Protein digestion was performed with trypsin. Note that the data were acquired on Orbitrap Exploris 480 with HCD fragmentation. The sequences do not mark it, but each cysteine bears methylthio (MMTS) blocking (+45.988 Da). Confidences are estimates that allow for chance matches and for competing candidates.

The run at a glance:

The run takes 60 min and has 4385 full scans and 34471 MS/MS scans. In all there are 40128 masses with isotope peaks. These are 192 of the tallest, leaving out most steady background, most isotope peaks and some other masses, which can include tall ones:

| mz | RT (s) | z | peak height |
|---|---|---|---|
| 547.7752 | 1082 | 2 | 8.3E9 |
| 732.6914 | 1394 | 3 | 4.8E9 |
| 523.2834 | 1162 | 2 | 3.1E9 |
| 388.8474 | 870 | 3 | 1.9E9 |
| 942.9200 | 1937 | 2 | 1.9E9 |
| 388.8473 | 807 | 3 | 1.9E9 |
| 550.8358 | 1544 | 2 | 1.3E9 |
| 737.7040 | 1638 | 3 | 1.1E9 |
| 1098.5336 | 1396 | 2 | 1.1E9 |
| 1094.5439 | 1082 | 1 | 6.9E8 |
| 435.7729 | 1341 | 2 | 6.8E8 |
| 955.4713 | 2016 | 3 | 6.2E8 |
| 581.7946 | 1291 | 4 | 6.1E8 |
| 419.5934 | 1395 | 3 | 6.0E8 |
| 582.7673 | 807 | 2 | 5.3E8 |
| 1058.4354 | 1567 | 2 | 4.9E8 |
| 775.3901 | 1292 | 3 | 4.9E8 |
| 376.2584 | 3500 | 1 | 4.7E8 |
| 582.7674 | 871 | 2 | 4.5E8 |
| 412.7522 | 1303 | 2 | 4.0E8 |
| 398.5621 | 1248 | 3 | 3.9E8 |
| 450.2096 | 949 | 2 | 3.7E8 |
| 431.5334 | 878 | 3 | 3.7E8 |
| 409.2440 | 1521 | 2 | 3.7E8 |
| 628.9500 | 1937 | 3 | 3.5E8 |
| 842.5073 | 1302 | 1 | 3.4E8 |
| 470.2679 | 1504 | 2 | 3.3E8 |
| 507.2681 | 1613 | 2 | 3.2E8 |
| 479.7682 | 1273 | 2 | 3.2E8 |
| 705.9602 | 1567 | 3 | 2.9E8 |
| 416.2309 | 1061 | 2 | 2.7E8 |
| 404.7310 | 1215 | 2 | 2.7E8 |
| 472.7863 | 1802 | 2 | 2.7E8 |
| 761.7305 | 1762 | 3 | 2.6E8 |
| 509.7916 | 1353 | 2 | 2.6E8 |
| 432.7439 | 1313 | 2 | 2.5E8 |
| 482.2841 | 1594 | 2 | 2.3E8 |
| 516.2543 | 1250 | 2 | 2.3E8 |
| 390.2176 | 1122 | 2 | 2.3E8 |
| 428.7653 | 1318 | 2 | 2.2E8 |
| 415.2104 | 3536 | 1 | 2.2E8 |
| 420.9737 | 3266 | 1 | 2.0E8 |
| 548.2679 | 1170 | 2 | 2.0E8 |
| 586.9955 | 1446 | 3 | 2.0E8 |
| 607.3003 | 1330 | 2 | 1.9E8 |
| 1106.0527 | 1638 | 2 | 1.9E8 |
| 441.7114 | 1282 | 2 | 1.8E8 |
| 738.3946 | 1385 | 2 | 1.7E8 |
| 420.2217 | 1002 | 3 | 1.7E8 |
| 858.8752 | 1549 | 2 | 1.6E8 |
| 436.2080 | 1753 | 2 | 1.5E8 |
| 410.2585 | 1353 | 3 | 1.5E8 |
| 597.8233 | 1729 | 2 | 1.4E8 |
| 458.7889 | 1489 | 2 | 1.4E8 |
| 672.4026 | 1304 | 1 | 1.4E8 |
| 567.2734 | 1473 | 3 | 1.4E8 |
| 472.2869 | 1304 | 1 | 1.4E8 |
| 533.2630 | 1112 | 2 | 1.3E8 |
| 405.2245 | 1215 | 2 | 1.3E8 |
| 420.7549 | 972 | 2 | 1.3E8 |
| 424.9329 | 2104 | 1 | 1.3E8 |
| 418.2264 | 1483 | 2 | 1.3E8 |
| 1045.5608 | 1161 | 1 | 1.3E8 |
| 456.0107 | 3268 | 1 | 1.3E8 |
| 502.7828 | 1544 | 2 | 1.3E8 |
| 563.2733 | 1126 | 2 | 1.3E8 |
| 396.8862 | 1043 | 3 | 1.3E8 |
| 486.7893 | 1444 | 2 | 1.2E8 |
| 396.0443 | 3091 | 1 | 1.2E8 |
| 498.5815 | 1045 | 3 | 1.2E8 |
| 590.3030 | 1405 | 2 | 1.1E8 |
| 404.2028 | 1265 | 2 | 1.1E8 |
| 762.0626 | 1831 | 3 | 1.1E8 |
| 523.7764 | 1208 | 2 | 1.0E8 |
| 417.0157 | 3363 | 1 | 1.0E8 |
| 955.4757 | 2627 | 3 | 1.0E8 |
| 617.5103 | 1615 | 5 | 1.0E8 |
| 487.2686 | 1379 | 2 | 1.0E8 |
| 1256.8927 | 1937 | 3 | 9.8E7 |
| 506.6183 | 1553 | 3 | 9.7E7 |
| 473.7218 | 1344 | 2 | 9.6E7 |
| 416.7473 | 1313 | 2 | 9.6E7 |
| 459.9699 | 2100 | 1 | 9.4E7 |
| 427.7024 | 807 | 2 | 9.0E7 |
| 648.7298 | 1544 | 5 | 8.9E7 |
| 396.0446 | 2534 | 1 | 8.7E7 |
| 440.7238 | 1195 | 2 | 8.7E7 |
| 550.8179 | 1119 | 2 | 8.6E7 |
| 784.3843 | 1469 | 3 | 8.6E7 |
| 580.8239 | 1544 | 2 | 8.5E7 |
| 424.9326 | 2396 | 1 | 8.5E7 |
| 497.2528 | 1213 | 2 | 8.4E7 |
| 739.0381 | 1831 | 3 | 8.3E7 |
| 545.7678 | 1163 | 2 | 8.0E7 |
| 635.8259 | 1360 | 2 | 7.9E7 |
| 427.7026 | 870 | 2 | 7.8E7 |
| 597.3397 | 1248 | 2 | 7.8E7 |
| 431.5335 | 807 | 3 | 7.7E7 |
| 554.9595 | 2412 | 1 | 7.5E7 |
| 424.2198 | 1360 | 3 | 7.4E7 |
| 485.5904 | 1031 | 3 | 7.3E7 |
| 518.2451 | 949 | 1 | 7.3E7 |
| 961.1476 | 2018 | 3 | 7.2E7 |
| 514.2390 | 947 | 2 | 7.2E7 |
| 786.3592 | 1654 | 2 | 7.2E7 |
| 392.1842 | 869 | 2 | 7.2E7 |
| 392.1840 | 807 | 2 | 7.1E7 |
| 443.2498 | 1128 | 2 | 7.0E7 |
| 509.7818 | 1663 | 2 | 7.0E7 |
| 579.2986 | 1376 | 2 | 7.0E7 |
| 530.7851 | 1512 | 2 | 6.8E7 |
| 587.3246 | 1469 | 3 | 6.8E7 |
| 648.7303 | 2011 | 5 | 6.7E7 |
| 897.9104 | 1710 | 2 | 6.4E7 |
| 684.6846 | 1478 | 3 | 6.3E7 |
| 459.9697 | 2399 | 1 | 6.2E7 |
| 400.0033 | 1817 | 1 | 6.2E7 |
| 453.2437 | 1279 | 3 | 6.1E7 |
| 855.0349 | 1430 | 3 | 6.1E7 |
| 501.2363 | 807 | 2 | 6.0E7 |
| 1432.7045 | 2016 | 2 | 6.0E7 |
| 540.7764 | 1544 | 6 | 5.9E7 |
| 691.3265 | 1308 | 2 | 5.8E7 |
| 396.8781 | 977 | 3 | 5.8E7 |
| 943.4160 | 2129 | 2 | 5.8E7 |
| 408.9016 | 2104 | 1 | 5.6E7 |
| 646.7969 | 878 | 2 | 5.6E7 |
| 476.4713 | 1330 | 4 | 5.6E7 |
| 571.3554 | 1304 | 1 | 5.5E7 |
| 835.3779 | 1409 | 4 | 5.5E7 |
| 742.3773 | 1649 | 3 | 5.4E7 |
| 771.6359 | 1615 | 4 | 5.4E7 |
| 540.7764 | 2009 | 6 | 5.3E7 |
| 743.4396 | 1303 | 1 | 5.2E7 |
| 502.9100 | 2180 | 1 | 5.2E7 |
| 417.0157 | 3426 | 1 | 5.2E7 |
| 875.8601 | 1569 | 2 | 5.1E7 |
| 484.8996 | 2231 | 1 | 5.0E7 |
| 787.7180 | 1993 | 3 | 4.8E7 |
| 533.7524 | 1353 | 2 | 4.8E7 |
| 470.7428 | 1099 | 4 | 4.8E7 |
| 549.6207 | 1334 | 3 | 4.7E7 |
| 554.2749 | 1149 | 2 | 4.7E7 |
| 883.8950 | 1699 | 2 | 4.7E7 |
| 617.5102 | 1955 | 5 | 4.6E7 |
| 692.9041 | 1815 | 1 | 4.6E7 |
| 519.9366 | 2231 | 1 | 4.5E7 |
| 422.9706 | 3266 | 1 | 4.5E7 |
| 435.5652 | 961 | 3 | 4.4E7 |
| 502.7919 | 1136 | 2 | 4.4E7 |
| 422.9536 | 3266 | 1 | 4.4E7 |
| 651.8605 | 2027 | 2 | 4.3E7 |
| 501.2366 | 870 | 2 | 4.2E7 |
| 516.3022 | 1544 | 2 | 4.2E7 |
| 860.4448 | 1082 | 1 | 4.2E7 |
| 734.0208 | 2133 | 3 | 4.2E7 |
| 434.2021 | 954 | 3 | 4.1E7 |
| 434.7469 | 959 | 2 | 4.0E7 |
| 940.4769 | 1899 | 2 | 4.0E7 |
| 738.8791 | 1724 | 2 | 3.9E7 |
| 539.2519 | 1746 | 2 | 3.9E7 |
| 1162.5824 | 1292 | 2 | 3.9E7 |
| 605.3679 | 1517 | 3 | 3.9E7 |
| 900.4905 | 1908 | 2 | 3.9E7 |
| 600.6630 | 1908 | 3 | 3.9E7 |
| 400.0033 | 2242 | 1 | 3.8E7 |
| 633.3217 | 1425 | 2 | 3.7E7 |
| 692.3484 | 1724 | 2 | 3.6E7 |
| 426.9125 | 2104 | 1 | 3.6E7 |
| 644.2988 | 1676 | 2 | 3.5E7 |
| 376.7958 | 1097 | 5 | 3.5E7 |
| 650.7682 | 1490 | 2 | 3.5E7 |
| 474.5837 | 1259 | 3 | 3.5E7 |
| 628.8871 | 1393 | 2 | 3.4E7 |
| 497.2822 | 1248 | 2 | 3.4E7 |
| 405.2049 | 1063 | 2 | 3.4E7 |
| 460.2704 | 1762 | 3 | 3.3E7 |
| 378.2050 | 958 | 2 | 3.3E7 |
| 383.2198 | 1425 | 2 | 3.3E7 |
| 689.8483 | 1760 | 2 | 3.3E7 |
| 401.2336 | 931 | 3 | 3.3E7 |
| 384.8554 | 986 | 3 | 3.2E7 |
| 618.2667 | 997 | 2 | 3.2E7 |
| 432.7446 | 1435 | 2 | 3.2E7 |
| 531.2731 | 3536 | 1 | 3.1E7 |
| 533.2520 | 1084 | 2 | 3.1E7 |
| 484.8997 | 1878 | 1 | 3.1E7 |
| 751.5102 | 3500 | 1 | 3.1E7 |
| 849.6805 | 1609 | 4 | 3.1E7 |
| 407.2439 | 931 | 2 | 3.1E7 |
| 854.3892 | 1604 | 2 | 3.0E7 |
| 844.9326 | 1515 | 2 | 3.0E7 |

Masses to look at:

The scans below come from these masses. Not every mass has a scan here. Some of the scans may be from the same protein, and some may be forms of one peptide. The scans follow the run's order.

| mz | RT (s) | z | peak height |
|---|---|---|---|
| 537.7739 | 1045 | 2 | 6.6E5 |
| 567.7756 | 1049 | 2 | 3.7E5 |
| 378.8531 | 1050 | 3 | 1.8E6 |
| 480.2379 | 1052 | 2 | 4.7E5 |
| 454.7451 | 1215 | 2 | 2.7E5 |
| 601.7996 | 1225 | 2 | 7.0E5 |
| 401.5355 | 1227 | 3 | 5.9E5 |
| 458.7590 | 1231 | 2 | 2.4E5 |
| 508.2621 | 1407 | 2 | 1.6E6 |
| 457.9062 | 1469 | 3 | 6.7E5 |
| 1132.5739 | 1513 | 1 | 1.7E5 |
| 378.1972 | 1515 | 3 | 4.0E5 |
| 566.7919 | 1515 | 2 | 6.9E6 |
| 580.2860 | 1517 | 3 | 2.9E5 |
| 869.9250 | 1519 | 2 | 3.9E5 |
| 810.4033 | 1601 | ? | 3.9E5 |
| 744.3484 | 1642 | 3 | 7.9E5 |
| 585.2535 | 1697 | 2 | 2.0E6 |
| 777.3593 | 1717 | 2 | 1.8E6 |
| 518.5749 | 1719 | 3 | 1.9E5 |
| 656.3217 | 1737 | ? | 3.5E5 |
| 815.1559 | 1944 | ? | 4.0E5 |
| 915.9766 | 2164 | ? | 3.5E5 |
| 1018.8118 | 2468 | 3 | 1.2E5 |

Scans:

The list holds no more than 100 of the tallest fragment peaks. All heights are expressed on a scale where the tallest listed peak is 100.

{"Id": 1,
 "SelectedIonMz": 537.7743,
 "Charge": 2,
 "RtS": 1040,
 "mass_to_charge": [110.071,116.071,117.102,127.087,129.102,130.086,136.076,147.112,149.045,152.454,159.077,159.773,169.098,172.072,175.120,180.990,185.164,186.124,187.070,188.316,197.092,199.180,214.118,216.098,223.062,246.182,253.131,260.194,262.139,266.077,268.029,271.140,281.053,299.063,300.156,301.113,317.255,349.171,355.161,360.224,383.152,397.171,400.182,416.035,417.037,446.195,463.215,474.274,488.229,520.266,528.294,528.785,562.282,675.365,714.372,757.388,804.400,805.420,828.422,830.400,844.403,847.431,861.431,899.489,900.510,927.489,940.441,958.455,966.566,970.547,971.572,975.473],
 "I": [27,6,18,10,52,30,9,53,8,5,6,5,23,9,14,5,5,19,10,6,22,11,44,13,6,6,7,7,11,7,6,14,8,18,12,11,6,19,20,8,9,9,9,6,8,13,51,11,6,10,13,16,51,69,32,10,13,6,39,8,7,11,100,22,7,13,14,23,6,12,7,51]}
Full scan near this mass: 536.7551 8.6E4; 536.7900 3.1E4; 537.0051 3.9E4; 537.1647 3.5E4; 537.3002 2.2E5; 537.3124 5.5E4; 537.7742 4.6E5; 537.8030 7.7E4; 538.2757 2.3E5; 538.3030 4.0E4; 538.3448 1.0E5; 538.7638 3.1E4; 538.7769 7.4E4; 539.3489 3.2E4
Interpretation: VNGELVNSDK
Match confidence: 0.99
Annotation: 147.11 y1; 262.14 y2; 349.17 y3; 463.22 y4; 562.28 y5; 675.37 y6; 804.40 y7; 861.43 y8; 975.47 y9; 214.12 b2; 271.14 b3; 400.18 b4; 129.10 y1-18; 130.09 y1-17; 844.40 y8-17; 958.46 y9-17; 197.09 b2-17; 253.13 b3-18; 383.15 b4-17; 186.12 a2; 159.08 int. GE-28; 172.07 int. NG; 187.07 int. GE; 300.16 int. GEL; 301.11 int. NGE

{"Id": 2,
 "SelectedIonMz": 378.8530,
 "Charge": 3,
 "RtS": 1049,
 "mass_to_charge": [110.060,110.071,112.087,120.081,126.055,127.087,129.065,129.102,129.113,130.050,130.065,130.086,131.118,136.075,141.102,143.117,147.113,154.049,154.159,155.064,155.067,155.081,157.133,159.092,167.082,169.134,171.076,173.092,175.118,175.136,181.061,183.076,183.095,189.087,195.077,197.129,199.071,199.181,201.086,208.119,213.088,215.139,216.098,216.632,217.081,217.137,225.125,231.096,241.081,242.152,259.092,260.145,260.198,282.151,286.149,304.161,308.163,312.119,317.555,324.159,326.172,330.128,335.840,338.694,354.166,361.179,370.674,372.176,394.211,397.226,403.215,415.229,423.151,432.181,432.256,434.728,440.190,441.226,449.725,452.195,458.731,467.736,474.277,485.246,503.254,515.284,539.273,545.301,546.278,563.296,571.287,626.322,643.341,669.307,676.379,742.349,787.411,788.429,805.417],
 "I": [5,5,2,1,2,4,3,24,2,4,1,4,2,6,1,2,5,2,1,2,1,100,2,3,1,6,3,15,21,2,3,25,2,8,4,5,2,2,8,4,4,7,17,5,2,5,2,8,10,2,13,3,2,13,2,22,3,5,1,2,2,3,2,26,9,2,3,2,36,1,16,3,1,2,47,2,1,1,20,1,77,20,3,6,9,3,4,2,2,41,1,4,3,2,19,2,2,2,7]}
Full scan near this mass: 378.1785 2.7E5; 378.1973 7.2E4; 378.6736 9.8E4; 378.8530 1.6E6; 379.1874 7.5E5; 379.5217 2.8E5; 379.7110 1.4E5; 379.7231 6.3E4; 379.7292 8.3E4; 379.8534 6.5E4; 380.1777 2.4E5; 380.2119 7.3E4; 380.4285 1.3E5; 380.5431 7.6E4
Interpretation: EAEELMKER
Match confidence: 0.99
Annotation: 175.12 y1; 304.16 y2; 432.26 y3; 216.63 y3(2+); 563.30 y4; 282.15 y4(2+); 676.38 y5; 338.69 y5(2+); 805.42 y6; 403.22 y6(2+); 467.74 y7(2+); 503.25 y8(2+); 335.84 y8(3+); 201.09 b2; 330.13 b3; 286.15 y2-18; 415.23 y3-17; 208.12 y3-17(2+); 787.41 y6-18; 394.21 y6-18(2+); 458.73 y7-18(2+); 183.08 b2-18; 312.12 b3-18; 173.09 a2; 231.10 int. EE-28; 241.08 int. EE-18; 259.09 int. EE; 260.15 int. MK; 354.17 int. EEL-18; 372.18 int. EEL; 112.09 immonium R-17; 129.11 immonium R

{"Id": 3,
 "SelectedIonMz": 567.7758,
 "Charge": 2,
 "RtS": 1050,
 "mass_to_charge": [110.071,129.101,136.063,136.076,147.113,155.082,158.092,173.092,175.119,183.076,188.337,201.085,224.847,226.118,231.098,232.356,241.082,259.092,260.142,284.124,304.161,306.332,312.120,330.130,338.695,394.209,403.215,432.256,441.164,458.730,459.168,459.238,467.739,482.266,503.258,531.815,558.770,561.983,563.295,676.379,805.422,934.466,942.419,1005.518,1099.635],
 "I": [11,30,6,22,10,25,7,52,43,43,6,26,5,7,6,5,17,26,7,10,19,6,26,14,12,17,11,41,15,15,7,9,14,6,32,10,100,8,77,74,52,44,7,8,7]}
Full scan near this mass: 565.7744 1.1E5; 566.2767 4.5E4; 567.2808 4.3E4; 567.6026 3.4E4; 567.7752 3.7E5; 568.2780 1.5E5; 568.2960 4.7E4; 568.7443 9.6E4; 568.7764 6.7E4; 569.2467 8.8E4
Same neutral mass as scan 2, at another charge and at about the same time. Recurring here: scan 2's y3, y4, y5, y5(2+), y6, y6(2+), y7(2+) and y8(2+).
Interpretation: EAEELMKER
Match confidence: 0.99
Annotation: 175.12 y1; 304.16 y2; 432.26 y3; 563.30 y4; 676.38 y5; 338.70 y5(2+); 805.42 y6; 403.22 y6(2+); 934.47 y7; 467.74 y7(2+); 1005.52 y8; 503.26 y8(2+); 201.09 b2; 330.13 b3; 459.17 b4; 158.09 y1-17; 394.21 y6-18(2+); 458.73 y7-18(2+); 183.08 b2-18; 312.12 b3-18; 441.16 b4-18; 942.42 b8-18; 173.09 a2; 558.77 precursor-18(2+); 231.10 int. EE-28; 241.08 int. EE-18; 259.09 int. EE; 260.14 int. MK

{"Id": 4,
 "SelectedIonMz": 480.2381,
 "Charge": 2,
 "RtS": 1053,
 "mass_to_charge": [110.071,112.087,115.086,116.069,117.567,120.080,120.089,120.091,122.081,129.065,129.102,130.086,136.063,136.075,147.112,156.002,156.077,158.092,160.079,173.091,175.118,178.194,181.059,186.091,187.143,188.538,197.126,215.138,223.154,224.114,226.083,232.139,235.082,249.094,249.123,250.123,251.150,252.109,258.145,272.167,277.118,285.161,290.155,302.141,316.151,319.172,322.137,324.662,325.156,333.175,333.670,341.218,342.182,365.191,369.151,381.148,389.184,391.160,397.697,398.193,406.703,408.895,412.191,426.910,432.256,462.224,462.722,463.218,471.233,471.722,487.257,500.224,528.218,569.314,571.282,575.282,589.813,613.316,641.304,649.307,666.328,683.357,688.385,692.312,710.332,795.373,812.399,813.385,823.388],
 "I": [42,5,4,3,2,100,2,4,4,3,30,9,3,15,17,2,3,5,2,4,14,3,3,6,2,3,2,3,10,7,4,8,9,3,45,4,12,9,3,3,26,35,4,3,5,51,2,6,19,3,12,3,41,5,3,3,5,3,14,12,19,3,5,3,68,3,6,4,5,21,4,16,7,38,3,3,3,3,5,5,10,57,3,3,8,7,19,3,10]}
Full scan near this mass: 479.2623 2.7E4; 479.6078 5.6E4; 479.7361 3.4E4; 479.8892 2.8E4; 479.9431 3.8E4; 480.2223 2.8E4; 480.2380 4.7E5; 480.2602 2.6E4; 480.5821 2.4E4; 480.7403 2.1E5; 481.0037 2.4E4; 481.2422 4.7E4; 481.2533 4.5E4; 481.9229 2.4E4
Interpretation: FENHLSGR
Match confidence: 0.99
Annotation: 175.12 y1; 232.14 y2; 319.17 y3; 432.26 y4; 569.31 y5; 285.16 y5(2+); 683.36 y6; 342.18 y6(2+); 812.40 y7; 406.70 y7(2+); 277.12 b2; 391.16 b3; 528.22 b4; 641.30 b5; 158.09 y1-17; 666.33 y6-17; 333.18 y6-18(2+); 333.67 y6-17(2+); 795.37 y7-17; 397.70 y7-18(2+); 398.19 y7-17(2+); 249.12 a2; 500.22 a4; 471.23 precursor-18(2+); 471.72 precursor-17(2+); 223.15 int. HL-28; 224.11 int. NH-28; 251.15 int. HL; 252.11 int. NH; 258.15 int. LSG; 365.19 int. NHL; 381.15 int. ENH; 110.07 immonium H; 112.09 immonium R-17; 120.08 immonium F

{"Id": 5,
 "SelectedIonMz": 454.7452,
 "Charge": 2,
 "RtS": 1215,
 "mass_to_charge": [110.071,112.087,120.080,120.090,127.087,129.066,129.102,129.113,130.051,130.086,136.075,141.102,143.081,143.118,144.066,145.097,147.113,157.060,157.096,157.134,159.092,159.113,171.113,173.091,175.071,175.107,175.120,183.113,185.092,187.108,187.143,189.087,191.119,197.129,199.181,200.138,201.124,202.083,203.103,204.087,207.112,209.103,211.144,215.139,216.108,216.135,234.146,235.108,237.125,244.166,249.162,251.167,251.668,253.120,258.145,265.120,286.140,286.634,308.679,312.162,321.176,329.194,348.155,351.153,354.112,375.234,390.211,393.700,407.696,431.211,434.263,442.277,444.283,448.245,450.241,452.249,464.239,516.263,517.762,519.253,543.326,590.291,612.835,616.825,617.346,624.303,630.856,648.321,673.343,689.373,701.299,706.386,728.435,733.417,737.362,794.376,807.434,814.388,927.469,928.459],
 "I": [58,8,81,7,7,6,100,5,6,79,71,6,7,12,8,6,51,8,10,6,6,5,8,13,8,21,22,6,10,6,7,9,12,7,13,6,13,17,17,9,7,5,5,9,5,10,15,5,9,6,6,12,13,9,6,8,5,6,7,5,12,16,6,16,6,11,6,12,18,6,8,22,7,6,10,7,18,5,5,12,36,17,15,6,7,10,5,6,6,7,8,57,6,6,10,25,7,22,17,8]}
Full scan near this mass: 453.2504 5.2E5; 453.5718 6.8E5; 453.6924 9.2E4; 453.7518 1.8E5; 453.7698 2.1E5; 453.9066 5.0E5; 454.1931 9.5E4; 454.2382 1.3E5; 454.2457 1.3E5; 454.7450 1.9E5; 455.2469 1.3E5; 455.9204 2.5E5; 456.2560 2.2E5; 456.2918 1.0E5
Interpretation: TTYTIGPR
Match confidence: 0.99
Annotation: 175.12 y1; 329.19 y3; 442.28 y4; 543.33 y5; 706.39 y6; 807.43 y7; 203.10 b2; 185.09 b2-18; 348.16 b3-18; 175.11 a2; 112.09 immonium R-17; 129.11 immonium R; 136.08 immonium Y

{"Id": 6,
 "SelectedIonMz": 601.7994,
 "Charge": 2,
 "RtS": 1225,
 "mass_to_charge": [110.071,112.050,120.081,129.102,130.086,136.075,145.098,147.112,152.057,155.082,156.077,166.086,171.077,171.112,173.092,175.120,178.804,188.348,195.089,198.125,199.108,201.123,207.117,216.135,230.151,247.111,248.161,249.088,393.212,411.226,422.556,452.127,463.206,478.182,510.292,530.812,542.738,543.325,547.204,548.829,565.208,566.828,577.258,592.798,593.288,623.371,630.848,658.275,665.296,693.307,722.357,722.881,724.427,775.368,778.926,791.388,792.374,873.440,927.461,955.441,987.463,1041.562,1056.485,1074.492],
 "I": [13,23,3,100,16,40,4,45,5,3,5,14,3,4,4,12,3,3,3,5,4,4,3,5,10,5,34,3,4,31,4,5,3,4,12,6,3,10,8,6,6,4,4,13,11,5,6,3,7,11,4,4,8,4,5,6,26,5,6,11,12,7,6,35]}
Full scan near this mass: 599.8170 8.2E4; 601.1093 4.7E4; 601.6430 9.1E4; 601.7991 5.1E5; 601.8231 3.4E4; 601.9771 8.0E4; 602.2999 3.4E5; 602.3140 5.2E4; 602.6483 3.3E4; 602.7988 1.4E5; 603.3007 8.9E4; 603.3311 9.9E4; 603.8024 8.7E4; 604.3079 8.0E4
Interpretation: KSNCTLVYTK
Match confidence: 0.99
Annotation: 147.11 y1; 248.16 y2; 411.23 y3; 510.29 y4; 623.37 y5; 724.43 y6; 987.46 y8; 1074.49 y9; 216.14 b2; 693.31 b6; 792.37 b7; 955.44 b8; 1056.49 b9; 129.10 y1-18; 130.09 y1-17; 230.15 y2-18; 393.21 y3-18; 198.13 b2-18; 199.11 b2-17; 592.80 precursor-18(2+); 593.29 precursor-17(2+); 452.13 int. SNCT; 463.21 int. CTLV; 478.18 int. NCTL; 136.08 immonium Y

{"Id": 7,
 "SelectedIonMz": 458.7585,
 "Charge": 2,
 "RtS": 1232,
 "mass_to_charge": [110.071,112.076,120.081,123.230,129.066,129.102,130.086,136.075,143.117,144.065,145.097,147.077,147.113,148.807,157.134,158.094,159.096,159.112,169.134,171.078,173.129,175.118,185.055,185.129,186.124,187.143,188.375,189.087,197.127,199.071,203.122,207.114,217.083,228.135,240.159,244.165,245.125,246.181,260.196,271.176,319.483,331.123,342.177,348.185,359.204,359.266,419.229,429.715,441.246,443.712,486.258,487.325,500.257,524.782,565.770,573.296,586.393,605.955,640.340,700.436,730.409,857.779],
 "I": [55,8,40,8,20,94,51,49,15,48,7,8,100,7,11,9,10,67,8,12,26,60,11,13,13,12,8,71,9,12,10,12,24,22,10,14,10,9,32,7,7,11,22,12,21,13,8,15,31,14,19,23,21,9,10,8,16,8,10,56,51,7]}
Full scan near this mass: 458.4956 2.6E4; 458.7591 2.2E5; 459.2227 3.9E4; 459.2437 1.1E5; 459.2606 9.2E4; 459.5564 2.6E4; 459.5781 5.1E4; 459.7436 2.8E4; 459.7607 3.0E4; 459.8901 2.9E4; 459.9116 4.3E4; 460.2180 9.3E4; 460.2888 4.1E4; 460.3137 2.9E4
Interpretation: DTNVQVLK
Match confidence: 0.99
Annotation: 147.11 y1; 260.20 y2; 359.27 y3; 487.33 y4; 244.17 y4(2+); 586.39 y5; 700.44 y6; 217.08 b2; 331.12 b3; 129.10 y1-18; 130.09 y1-17; 199.07 b2-18; 189.09 a2; 342.18 int. NVQ; 441.25 int. NVQV

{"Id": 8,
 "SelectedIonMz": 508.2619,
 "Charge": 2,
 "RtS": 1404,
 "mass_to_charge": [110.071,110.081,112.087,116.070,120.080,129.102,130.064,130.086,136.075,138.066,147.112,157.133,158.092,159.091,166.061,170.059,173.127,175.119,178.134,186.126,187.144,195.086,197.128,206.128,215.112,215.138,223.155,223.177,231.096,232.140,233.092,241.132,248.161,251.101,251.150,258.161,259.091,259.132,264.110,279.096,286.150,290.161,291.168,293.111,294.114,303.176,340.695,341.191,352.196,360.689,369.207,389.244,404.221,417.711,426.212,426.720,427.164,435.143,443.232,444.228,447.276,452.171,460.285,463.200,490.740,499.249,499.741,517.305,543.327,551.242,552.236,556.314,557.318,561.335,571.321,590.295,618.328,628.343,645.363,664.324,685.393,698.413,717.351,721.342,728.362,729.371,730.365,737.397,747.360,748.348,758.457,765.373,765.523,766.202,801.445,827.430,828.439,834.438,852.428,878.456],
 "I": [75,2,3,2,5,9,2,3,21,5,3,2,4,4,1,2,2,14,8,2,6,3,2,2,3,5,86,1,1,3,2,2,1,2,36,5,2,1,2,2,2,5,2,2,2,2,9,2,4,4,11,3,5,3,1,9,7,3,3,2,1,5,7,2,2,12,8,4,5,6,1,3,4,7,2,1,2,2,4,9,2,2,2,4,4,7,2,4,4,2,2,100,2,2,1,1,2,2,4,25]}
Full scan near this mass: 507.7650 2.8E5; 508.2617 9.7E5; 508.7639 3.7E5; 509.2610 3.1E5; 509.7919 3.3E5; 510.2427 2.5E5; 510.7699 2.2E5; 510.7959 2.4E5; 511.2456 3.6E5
Interpretation: HITLVCAGR
Match confidence: 0.99
Annotation: 175.12 y1; 232.14 y2; 303.18 y3; 452.17 y4; 551.24 y5; 664.32 y6; 765.37 y7; 878.46 y8; 251.15 b2; 352.20 b3; 158.09 y1-17; 215.11 y2-17; 286.15 y3-17; 435.14 y4-17; 747.36 y7-18; 748.35 y7-17; 223.16 a2; 187.14 int. IT-28; 197.13 int. IT-18; 215.14 int. IT; 463.20 int. TLVC; 110.07 immonium H; 112.09 immonium R-17

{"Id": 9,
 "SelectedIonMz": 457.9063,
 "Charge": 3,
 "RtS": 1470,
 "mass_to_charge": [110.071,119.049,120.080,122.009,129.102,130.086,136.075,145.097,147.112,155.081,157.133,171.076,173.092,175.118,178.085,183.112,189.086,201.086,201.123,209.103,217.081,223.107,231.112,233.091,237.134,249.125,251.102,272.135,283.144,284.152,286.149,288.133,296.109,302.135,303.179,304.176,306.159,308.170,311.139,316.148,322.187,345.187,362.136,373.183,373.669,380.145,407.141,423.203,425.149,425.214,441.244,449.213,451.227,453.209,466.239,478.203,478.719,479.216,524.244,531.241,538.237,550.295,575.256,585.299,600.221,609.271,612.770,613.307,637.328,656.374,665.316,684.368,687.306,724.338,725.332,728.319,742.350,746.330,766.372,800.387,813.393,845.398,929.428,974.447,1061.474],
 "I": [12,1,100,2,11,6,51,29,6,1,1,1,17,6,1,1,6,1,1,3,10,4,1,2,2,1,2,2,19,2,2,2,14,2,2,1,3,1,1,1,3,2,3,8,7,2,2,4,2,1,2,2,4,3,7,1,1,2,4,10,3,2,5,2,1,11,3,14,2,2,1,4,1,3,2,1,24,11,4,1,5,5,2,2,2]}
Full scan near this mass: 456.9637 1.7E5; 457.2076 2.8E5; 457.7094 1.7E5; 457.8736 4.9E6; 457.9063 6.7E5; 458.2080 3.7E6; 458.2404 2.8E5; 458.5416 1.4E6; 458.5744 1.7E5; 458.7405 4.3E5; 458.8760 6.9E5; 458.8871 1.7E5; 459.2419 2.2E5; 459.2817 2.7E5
Interpretation: N[Deamidated]RDVVVIPGDMR
Match confidence: 0.65
Competing matches: none of these (prob. 0.35)
Annotation: 175.12 y1; 306.16 y2; 478.20 y4; 575.26 y5; 288.13 y5(2+); 272.14 b2; 585.30 b5; 684.37 b6; 284.15 b5-18(2+); 656.37 a6

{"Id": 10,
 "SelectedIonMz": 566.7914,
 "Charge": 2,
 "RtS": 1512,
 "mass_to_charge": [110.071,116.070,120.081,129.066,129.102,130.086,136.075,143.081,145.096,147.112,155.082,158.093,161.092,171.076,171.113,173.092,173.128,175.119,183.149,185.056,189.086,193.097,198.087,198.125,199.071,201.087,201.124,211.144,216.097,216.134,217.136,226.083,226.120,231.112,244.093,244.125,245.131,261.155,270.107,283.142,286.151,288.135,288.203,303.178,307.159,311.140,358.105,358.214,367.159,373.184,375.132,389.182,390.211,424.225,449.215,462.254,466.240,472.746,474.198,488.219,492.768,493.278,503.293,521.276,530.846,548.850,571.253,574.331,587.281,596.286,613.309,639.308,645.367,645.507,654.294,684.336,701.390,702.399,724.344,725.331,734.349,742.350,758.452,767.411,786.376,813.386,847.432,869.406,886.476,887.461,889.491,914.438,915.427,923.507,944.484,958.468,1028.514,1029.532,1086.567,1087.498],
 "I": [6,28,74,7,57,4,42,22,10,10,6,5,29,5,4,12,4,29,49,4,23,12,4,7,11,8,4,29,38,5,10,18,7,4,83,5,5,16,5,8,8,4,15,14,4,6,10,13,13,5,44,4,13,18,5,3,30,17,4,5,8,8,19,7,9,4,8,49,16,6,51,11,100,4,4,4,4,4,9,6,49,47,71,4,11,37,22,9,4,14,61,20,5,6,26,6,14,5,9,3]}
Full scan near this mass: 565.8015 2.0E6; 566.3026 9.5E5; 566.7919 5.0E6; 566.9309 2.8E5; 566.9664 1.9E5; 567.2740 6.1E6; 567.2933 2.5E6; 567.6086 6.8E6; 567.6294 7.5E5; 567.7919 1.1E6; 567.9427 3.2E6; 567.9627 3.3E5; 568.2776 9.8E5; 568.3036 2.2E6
Interpretation: NEMIAAITNR
Match confidence: 0.99
Annotation: 175.12 y1; 390.21 y3; 503.29 y4; 574.33 y5; 645.37 y6; 758.45 y7; 889.49 y8; 244.09 b2; 375.13 b3; 488.22 b4; 958.47 b9; 158.09 y1-17; 373.18 y3-17; 226.08 b2-18; 358.11 b3-17; 216.10 a2
Likely interfering peptide: KSPGPDGFTAEFYQR (3+), giving 216.13 b2; 303.18 y2; 466.24 y3; 613.31 y4; 639.31 b7; 742.35 y5; 786.38 b8; 813.39 y6; 914.44 y7; 1087.50 b11

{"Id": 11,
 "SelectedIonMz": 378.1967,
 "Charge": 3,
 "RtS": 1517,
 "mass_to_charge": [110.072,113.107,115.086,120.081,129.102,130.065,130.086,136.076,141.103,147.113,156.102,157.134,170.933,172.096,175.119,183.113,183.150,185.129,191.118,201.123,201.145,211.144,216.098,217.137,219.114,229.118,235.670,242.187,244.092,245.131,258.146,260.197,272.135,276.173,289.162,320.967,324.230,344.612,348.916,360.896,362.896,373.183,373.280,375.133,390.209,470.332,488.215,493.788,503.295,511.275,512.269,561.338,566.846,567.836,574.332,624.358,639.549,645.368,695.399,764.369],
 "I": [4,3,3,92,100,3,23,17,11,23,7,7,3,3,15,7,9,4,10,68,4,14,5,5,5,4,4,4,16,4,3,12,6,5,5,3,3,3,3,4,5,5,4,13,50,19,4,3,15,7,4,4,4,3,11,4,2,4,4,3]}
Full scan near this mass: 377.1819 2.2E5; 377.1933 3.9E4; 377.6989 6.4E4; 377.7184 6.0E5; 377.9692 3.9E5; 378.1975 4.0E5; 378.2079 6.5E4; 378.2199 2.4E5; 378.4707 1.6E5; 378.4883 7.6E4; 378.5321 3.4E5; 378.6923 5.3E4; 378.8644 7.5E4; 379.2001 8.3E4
Same neutral mass as scan 10, in a different charge state and at about the same time. Recurring here: scan 10's b2, b3, b4, y1, y3, y4, y5 and y6.
Interpretation: NEMIAAITNR
Match confidence: 0.99
Annotation: 175.12 y1; 289.16 y2; 390.21 y3; 503.30 y4; 574.33 y5; 645.37 y6; 244.09 b2; 375.13 b3; 488.22 b4; 272.14 y2-17; 373.18 y3-17; 216.10 a2

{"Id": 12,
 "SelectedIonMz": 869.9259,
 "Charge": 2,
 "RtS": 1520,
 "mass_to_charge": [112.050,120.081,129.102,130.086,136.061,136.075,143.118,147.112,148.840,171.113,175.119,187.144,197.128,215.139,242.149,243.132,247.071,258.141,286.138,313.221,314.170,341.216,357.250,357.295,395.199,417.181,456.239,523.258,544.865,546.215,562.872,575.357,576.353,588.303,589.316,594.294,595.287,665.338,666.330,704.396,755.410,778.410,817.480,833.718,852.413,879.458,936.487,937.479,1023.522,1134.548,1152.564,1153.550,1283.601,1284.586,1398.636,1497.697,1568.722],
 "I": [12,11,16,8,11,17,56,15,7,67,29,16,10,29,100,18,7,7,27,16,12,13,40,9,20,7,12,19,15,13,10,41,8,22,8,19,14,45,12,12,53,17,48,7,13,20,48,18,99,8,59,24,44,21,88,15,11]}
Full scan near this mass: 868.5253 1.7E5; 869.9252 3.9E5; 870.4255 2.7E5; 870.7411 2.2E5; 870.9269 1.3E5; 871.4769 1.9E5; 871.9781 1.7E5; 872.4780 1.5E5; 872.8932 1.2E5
Interpretation: AVAVDMESGTIAAQGYR
Match confidence: 0.99
Annotation: 175.12 y1; 395.20 y3; 523.26 y4; 594.29 y5; 665.34 y6; 778.41 y7; 879.46 y8; 936.49 y9; 1023.52 y10; 1152.56 y11; 1283.60 y12; 1398.64 y13; 1497.70 y14; 1568.72 y15; 171.11 b2; 242.15 b3; 341.22 b4; 456.24 b5; 1134.55 y11-18; 143.12 a2; 313.22 a4; 187.14 int. TI-28; 197.13 int. TI-18; 215.14 int. TI; 286.14 int. AVD; 417.18 int. AVDM; 136.08 immonium Y

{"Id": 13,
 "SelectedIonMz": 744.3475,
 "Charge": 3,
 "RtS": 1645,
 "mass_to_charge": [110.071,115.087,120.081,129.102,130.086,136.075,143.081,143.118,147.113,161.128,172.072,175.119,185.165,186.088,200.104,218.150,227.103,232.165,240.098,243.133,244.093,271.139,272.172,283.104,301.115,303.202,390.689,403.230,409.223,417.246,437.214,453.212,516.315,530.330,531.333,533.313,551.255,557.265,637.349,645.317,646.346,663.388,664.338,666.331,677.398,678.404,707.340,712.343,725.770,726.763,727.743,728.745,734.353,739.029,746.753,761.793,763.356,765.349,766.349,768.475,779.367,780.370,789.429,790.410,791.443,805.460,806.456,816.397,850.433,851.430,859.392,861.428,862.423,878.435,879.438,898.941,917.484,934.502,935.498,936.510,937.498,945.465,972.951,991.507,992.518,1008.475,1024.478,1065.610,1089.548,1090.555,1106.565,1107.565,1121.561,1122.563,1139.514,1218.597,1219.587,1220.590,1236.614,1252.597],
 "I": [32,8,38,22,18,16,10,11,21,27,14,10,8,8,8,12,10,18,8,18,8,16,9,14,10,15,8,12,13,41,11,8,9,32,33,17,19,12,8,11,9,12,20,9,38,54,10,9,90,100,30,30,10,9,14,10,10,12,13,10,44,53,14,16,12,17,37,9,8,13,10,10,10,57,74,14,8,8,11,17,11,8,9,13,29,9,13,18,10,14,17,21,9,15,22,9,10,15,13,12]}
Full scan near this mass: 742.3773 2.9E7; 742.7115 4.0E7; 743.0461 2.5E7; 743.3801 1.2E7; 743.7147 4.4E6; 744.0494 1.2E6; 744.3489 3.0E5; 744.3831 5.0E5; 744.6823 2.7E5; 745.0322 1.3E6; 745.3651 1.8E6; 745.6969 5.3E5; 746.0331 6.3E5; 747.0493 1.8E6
Interpretation: AAQASTAYSQIDSFSHLYDR
Match confidence: 0.65
Competing matches: none of these (prob. 0.35)
Annotation: 175.12 y1; 453.21 y3; 1024.48 y8; 1139.51 y9; 1252.60 y10; 734.35 y12(2+); 143.08 b2; 271.14 b3; 115.09 a2; 110.07 immonium H; 120.08 immonium F; 136.08 immonium Y

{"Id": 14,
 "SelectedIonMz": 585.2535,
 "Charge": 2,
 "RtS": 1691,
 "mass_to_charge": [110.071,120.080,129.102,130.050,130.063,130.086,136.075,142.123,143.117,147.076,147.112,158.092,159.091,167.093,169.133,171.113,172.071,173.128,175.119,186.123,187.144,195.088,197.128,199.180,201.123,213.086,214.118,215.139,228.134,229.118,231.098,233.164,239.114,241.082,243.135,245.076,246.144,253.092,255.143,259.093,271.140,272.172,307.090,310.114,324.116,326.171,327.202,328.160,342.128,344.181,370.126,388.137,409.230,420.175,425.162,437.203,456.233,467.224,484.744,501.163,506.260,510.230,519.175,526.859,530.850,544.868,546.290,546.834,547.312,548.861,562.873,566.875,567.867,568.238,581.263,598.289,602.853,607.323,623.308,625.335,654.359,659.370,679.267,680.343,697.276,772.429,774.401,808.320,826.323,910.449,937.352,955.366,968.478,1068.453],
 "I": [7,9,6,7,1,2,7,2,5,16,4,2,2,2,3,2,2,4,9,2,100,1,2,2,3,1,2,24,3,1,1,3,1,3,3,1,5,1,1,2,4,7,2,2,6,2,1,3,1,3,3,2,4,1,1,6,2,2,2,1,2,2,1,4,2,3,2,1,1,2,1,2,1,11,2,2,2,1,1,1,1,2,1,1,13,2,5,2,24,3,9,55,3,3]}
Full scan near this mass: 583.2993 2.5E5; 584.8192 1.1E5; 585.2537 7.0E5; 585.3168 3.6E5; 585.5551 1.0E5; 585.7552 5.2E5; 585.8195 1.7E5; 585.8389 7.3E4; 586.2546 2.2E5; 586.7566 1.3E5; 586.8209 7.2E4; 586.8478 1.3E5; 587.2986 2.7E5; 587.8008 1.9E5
Interpretation: TLEEEMLCR
Match confidence: 0.99
Annotation: 175.12 y1; 324.12 y2; 437.20 y3; 568.24 y4; 697.28 y5; 826.32 y6; 955.37 y7; 1068.45 y8; 215.14 b2; 344.18 b3; 158.09 y1-17; 307.09 y2-17; 420.18 y3-17; 679.27 y5-18; 808.32 y6-18; 937.35 y7-18; 197.13 b2-18; 326.17 b3-18; 187.14 a2; 231.10 int. EE-28; 241.08 int. EE-18; 243.14 int. LE; 259.09 int. EE; 370.13 int. EEE-18; 388.14 int. EEE; 519.18 int. EEEM

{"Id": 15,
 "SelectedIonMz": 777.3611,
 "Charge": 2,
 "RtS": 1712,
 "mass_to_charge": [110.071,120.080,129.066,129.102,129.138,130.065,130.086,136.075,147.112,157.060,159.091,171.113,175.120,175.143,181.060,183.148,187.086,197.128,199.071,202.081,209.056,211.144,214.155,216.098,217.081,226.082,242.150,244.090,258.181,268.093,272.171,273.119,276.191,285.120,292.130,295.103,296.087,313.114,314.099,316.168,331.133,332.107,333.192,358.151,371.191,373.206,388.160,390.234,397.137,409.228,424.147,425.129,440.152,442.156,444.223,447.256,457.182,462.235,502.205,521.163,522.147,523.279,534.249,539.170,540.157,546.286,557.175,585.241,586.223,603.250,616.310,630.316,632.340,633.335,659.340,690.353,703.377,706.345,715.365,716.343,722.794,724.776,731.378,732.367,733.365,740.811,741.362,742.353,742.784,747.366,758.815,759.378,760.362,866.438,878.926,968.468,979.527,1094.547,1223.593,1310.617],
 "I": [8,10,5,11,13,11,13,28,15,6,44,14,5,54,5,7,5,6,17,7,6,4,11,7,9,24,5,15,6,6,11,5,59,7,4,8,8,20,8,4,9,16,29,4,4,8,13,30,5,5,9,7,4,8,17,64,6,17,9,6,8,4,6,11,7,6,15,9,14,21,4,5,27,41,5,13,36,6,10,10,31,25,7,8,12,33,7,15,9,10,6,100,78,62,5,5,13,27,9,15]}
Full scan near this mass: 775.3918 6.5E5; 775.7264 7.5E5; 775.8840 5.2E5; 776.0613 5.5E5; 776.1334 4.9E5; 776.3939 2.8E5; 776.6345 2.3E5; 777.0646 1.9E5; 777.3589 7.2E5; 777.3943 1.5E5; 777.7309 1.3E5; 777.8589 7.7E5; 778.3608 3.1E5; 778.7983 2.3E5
Interpretation: ENSEDIYAGIEWK
Match confidence: 0.99
Annotation: 147.11 y1; 333.19 y2; 462.24 y3; 632.34 y5; 703.38 y6; 866.44 y7; 979.53 y8; 1094.55 y9; 1223.59 y10; 1310.62 y11; 244.09 b2; 129.10 y1-18; 130.09 y1-17; 316.17 y2-17; 444.22 y3-18; 226.08 b2-18; 313.11 b3-18; 314.10 b3-17; 442.16 b4-18; 557.18 b5-18; 216.10 a2; 242.15 int. AGI; 292.13 int. YAG; 332.11 int. SED; 371.19 int. AGIE; 136.08 immonium Y; 159.09 immonium W

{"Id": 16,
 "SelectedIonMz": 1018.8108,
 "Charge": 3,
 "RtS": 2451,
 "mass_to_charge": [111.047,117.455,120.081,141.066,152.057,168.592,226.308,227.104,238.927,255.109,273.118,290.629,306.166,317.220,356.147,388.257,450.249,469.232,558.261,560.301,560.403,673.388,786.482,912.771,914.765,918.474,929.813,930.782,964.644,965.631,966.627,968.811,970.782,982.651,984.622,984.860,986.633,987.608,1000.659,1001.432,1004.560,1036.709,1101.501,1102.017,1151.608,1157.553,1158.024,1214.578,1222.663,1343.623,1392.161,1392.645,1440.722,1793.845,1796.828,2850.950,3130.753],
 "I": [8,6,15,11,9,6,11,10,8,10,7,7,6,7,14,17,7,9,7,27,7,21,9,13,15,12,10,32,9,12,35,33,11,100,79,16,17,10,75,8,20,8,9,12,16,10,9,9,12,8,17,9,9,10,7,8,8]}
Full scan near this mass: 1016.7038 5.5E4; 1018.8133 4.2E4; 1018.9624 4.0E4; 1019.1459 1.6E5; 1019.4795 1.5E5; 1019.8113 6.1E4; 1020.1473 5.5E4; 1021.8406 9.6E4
Interpretation: GTNPEELIGAAHAGCFSMAFSMILGDAGLK
Match confidence: 0.90
Annotation: 317.22 y3; 388.26 y4; 560.30 y6; 673.39 y7; 786.48 y8; 1004.56 y10; 1151.61 y11; 1222.66 y12; 1440.72 y14; 1793.85 y17; 1157.55 y23(2+); 273.12 b3; 450.25 y9-18(2+); 141.07 b2-18; 255.11 b3-18; 356.15 int. PEE; 469.23 int. PEEL; 120.08 immonium F

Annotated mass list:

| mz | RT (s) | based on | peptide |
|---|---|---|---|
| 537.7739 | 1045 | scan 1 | VNGELVNSDK |
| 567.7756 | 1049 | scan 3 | EAEELMKER |
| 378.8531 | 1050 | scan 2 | EAEELMKER |
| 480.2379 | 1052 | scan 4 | FENHLSGR |
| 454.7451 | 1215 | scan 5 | TTYTIGPR |
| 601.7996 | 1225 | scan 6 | KSNCTLVYTK |
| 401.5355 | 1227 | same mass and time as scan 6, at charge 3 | KSNCTLVYTK |
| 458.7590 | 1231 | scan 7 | DTNVQVLK |
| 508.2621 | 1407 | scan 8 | HITLVCAGR |
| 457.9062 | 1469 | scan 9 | N[Deamidated]RDVVVIPGDMR (uncertain) |
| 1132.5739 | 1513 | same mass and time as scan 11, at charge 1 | NEMIAAITNR |
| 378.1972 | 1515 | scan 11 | NEMIAAITNR |
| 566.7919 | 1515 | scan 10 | NEMIAAITNR |
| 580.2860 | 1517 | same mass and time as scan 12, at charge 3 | AVAVDMESGTIAAQGYR |
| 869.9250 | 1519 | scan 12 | AVAVDMESGTIAAQGYR |
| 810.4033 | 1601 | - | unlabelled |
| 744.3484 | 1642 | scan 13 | AAQASTAYSQIDSFSHLYDR (uncertain) |
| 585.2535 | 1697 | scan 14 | TLEEEMLCR |
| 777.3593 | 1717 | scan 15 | ENSEDIYAGIEWK |
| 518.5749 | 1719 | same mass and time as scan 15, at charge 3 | ENSEDIYAGIEWK |
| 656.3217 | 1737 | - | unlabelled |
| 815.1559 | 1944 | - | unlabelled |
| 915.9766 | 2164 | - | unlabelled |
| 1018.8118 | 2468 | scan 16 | GTNPEELIGAAHAGCFSMAFSMILGDAGLK |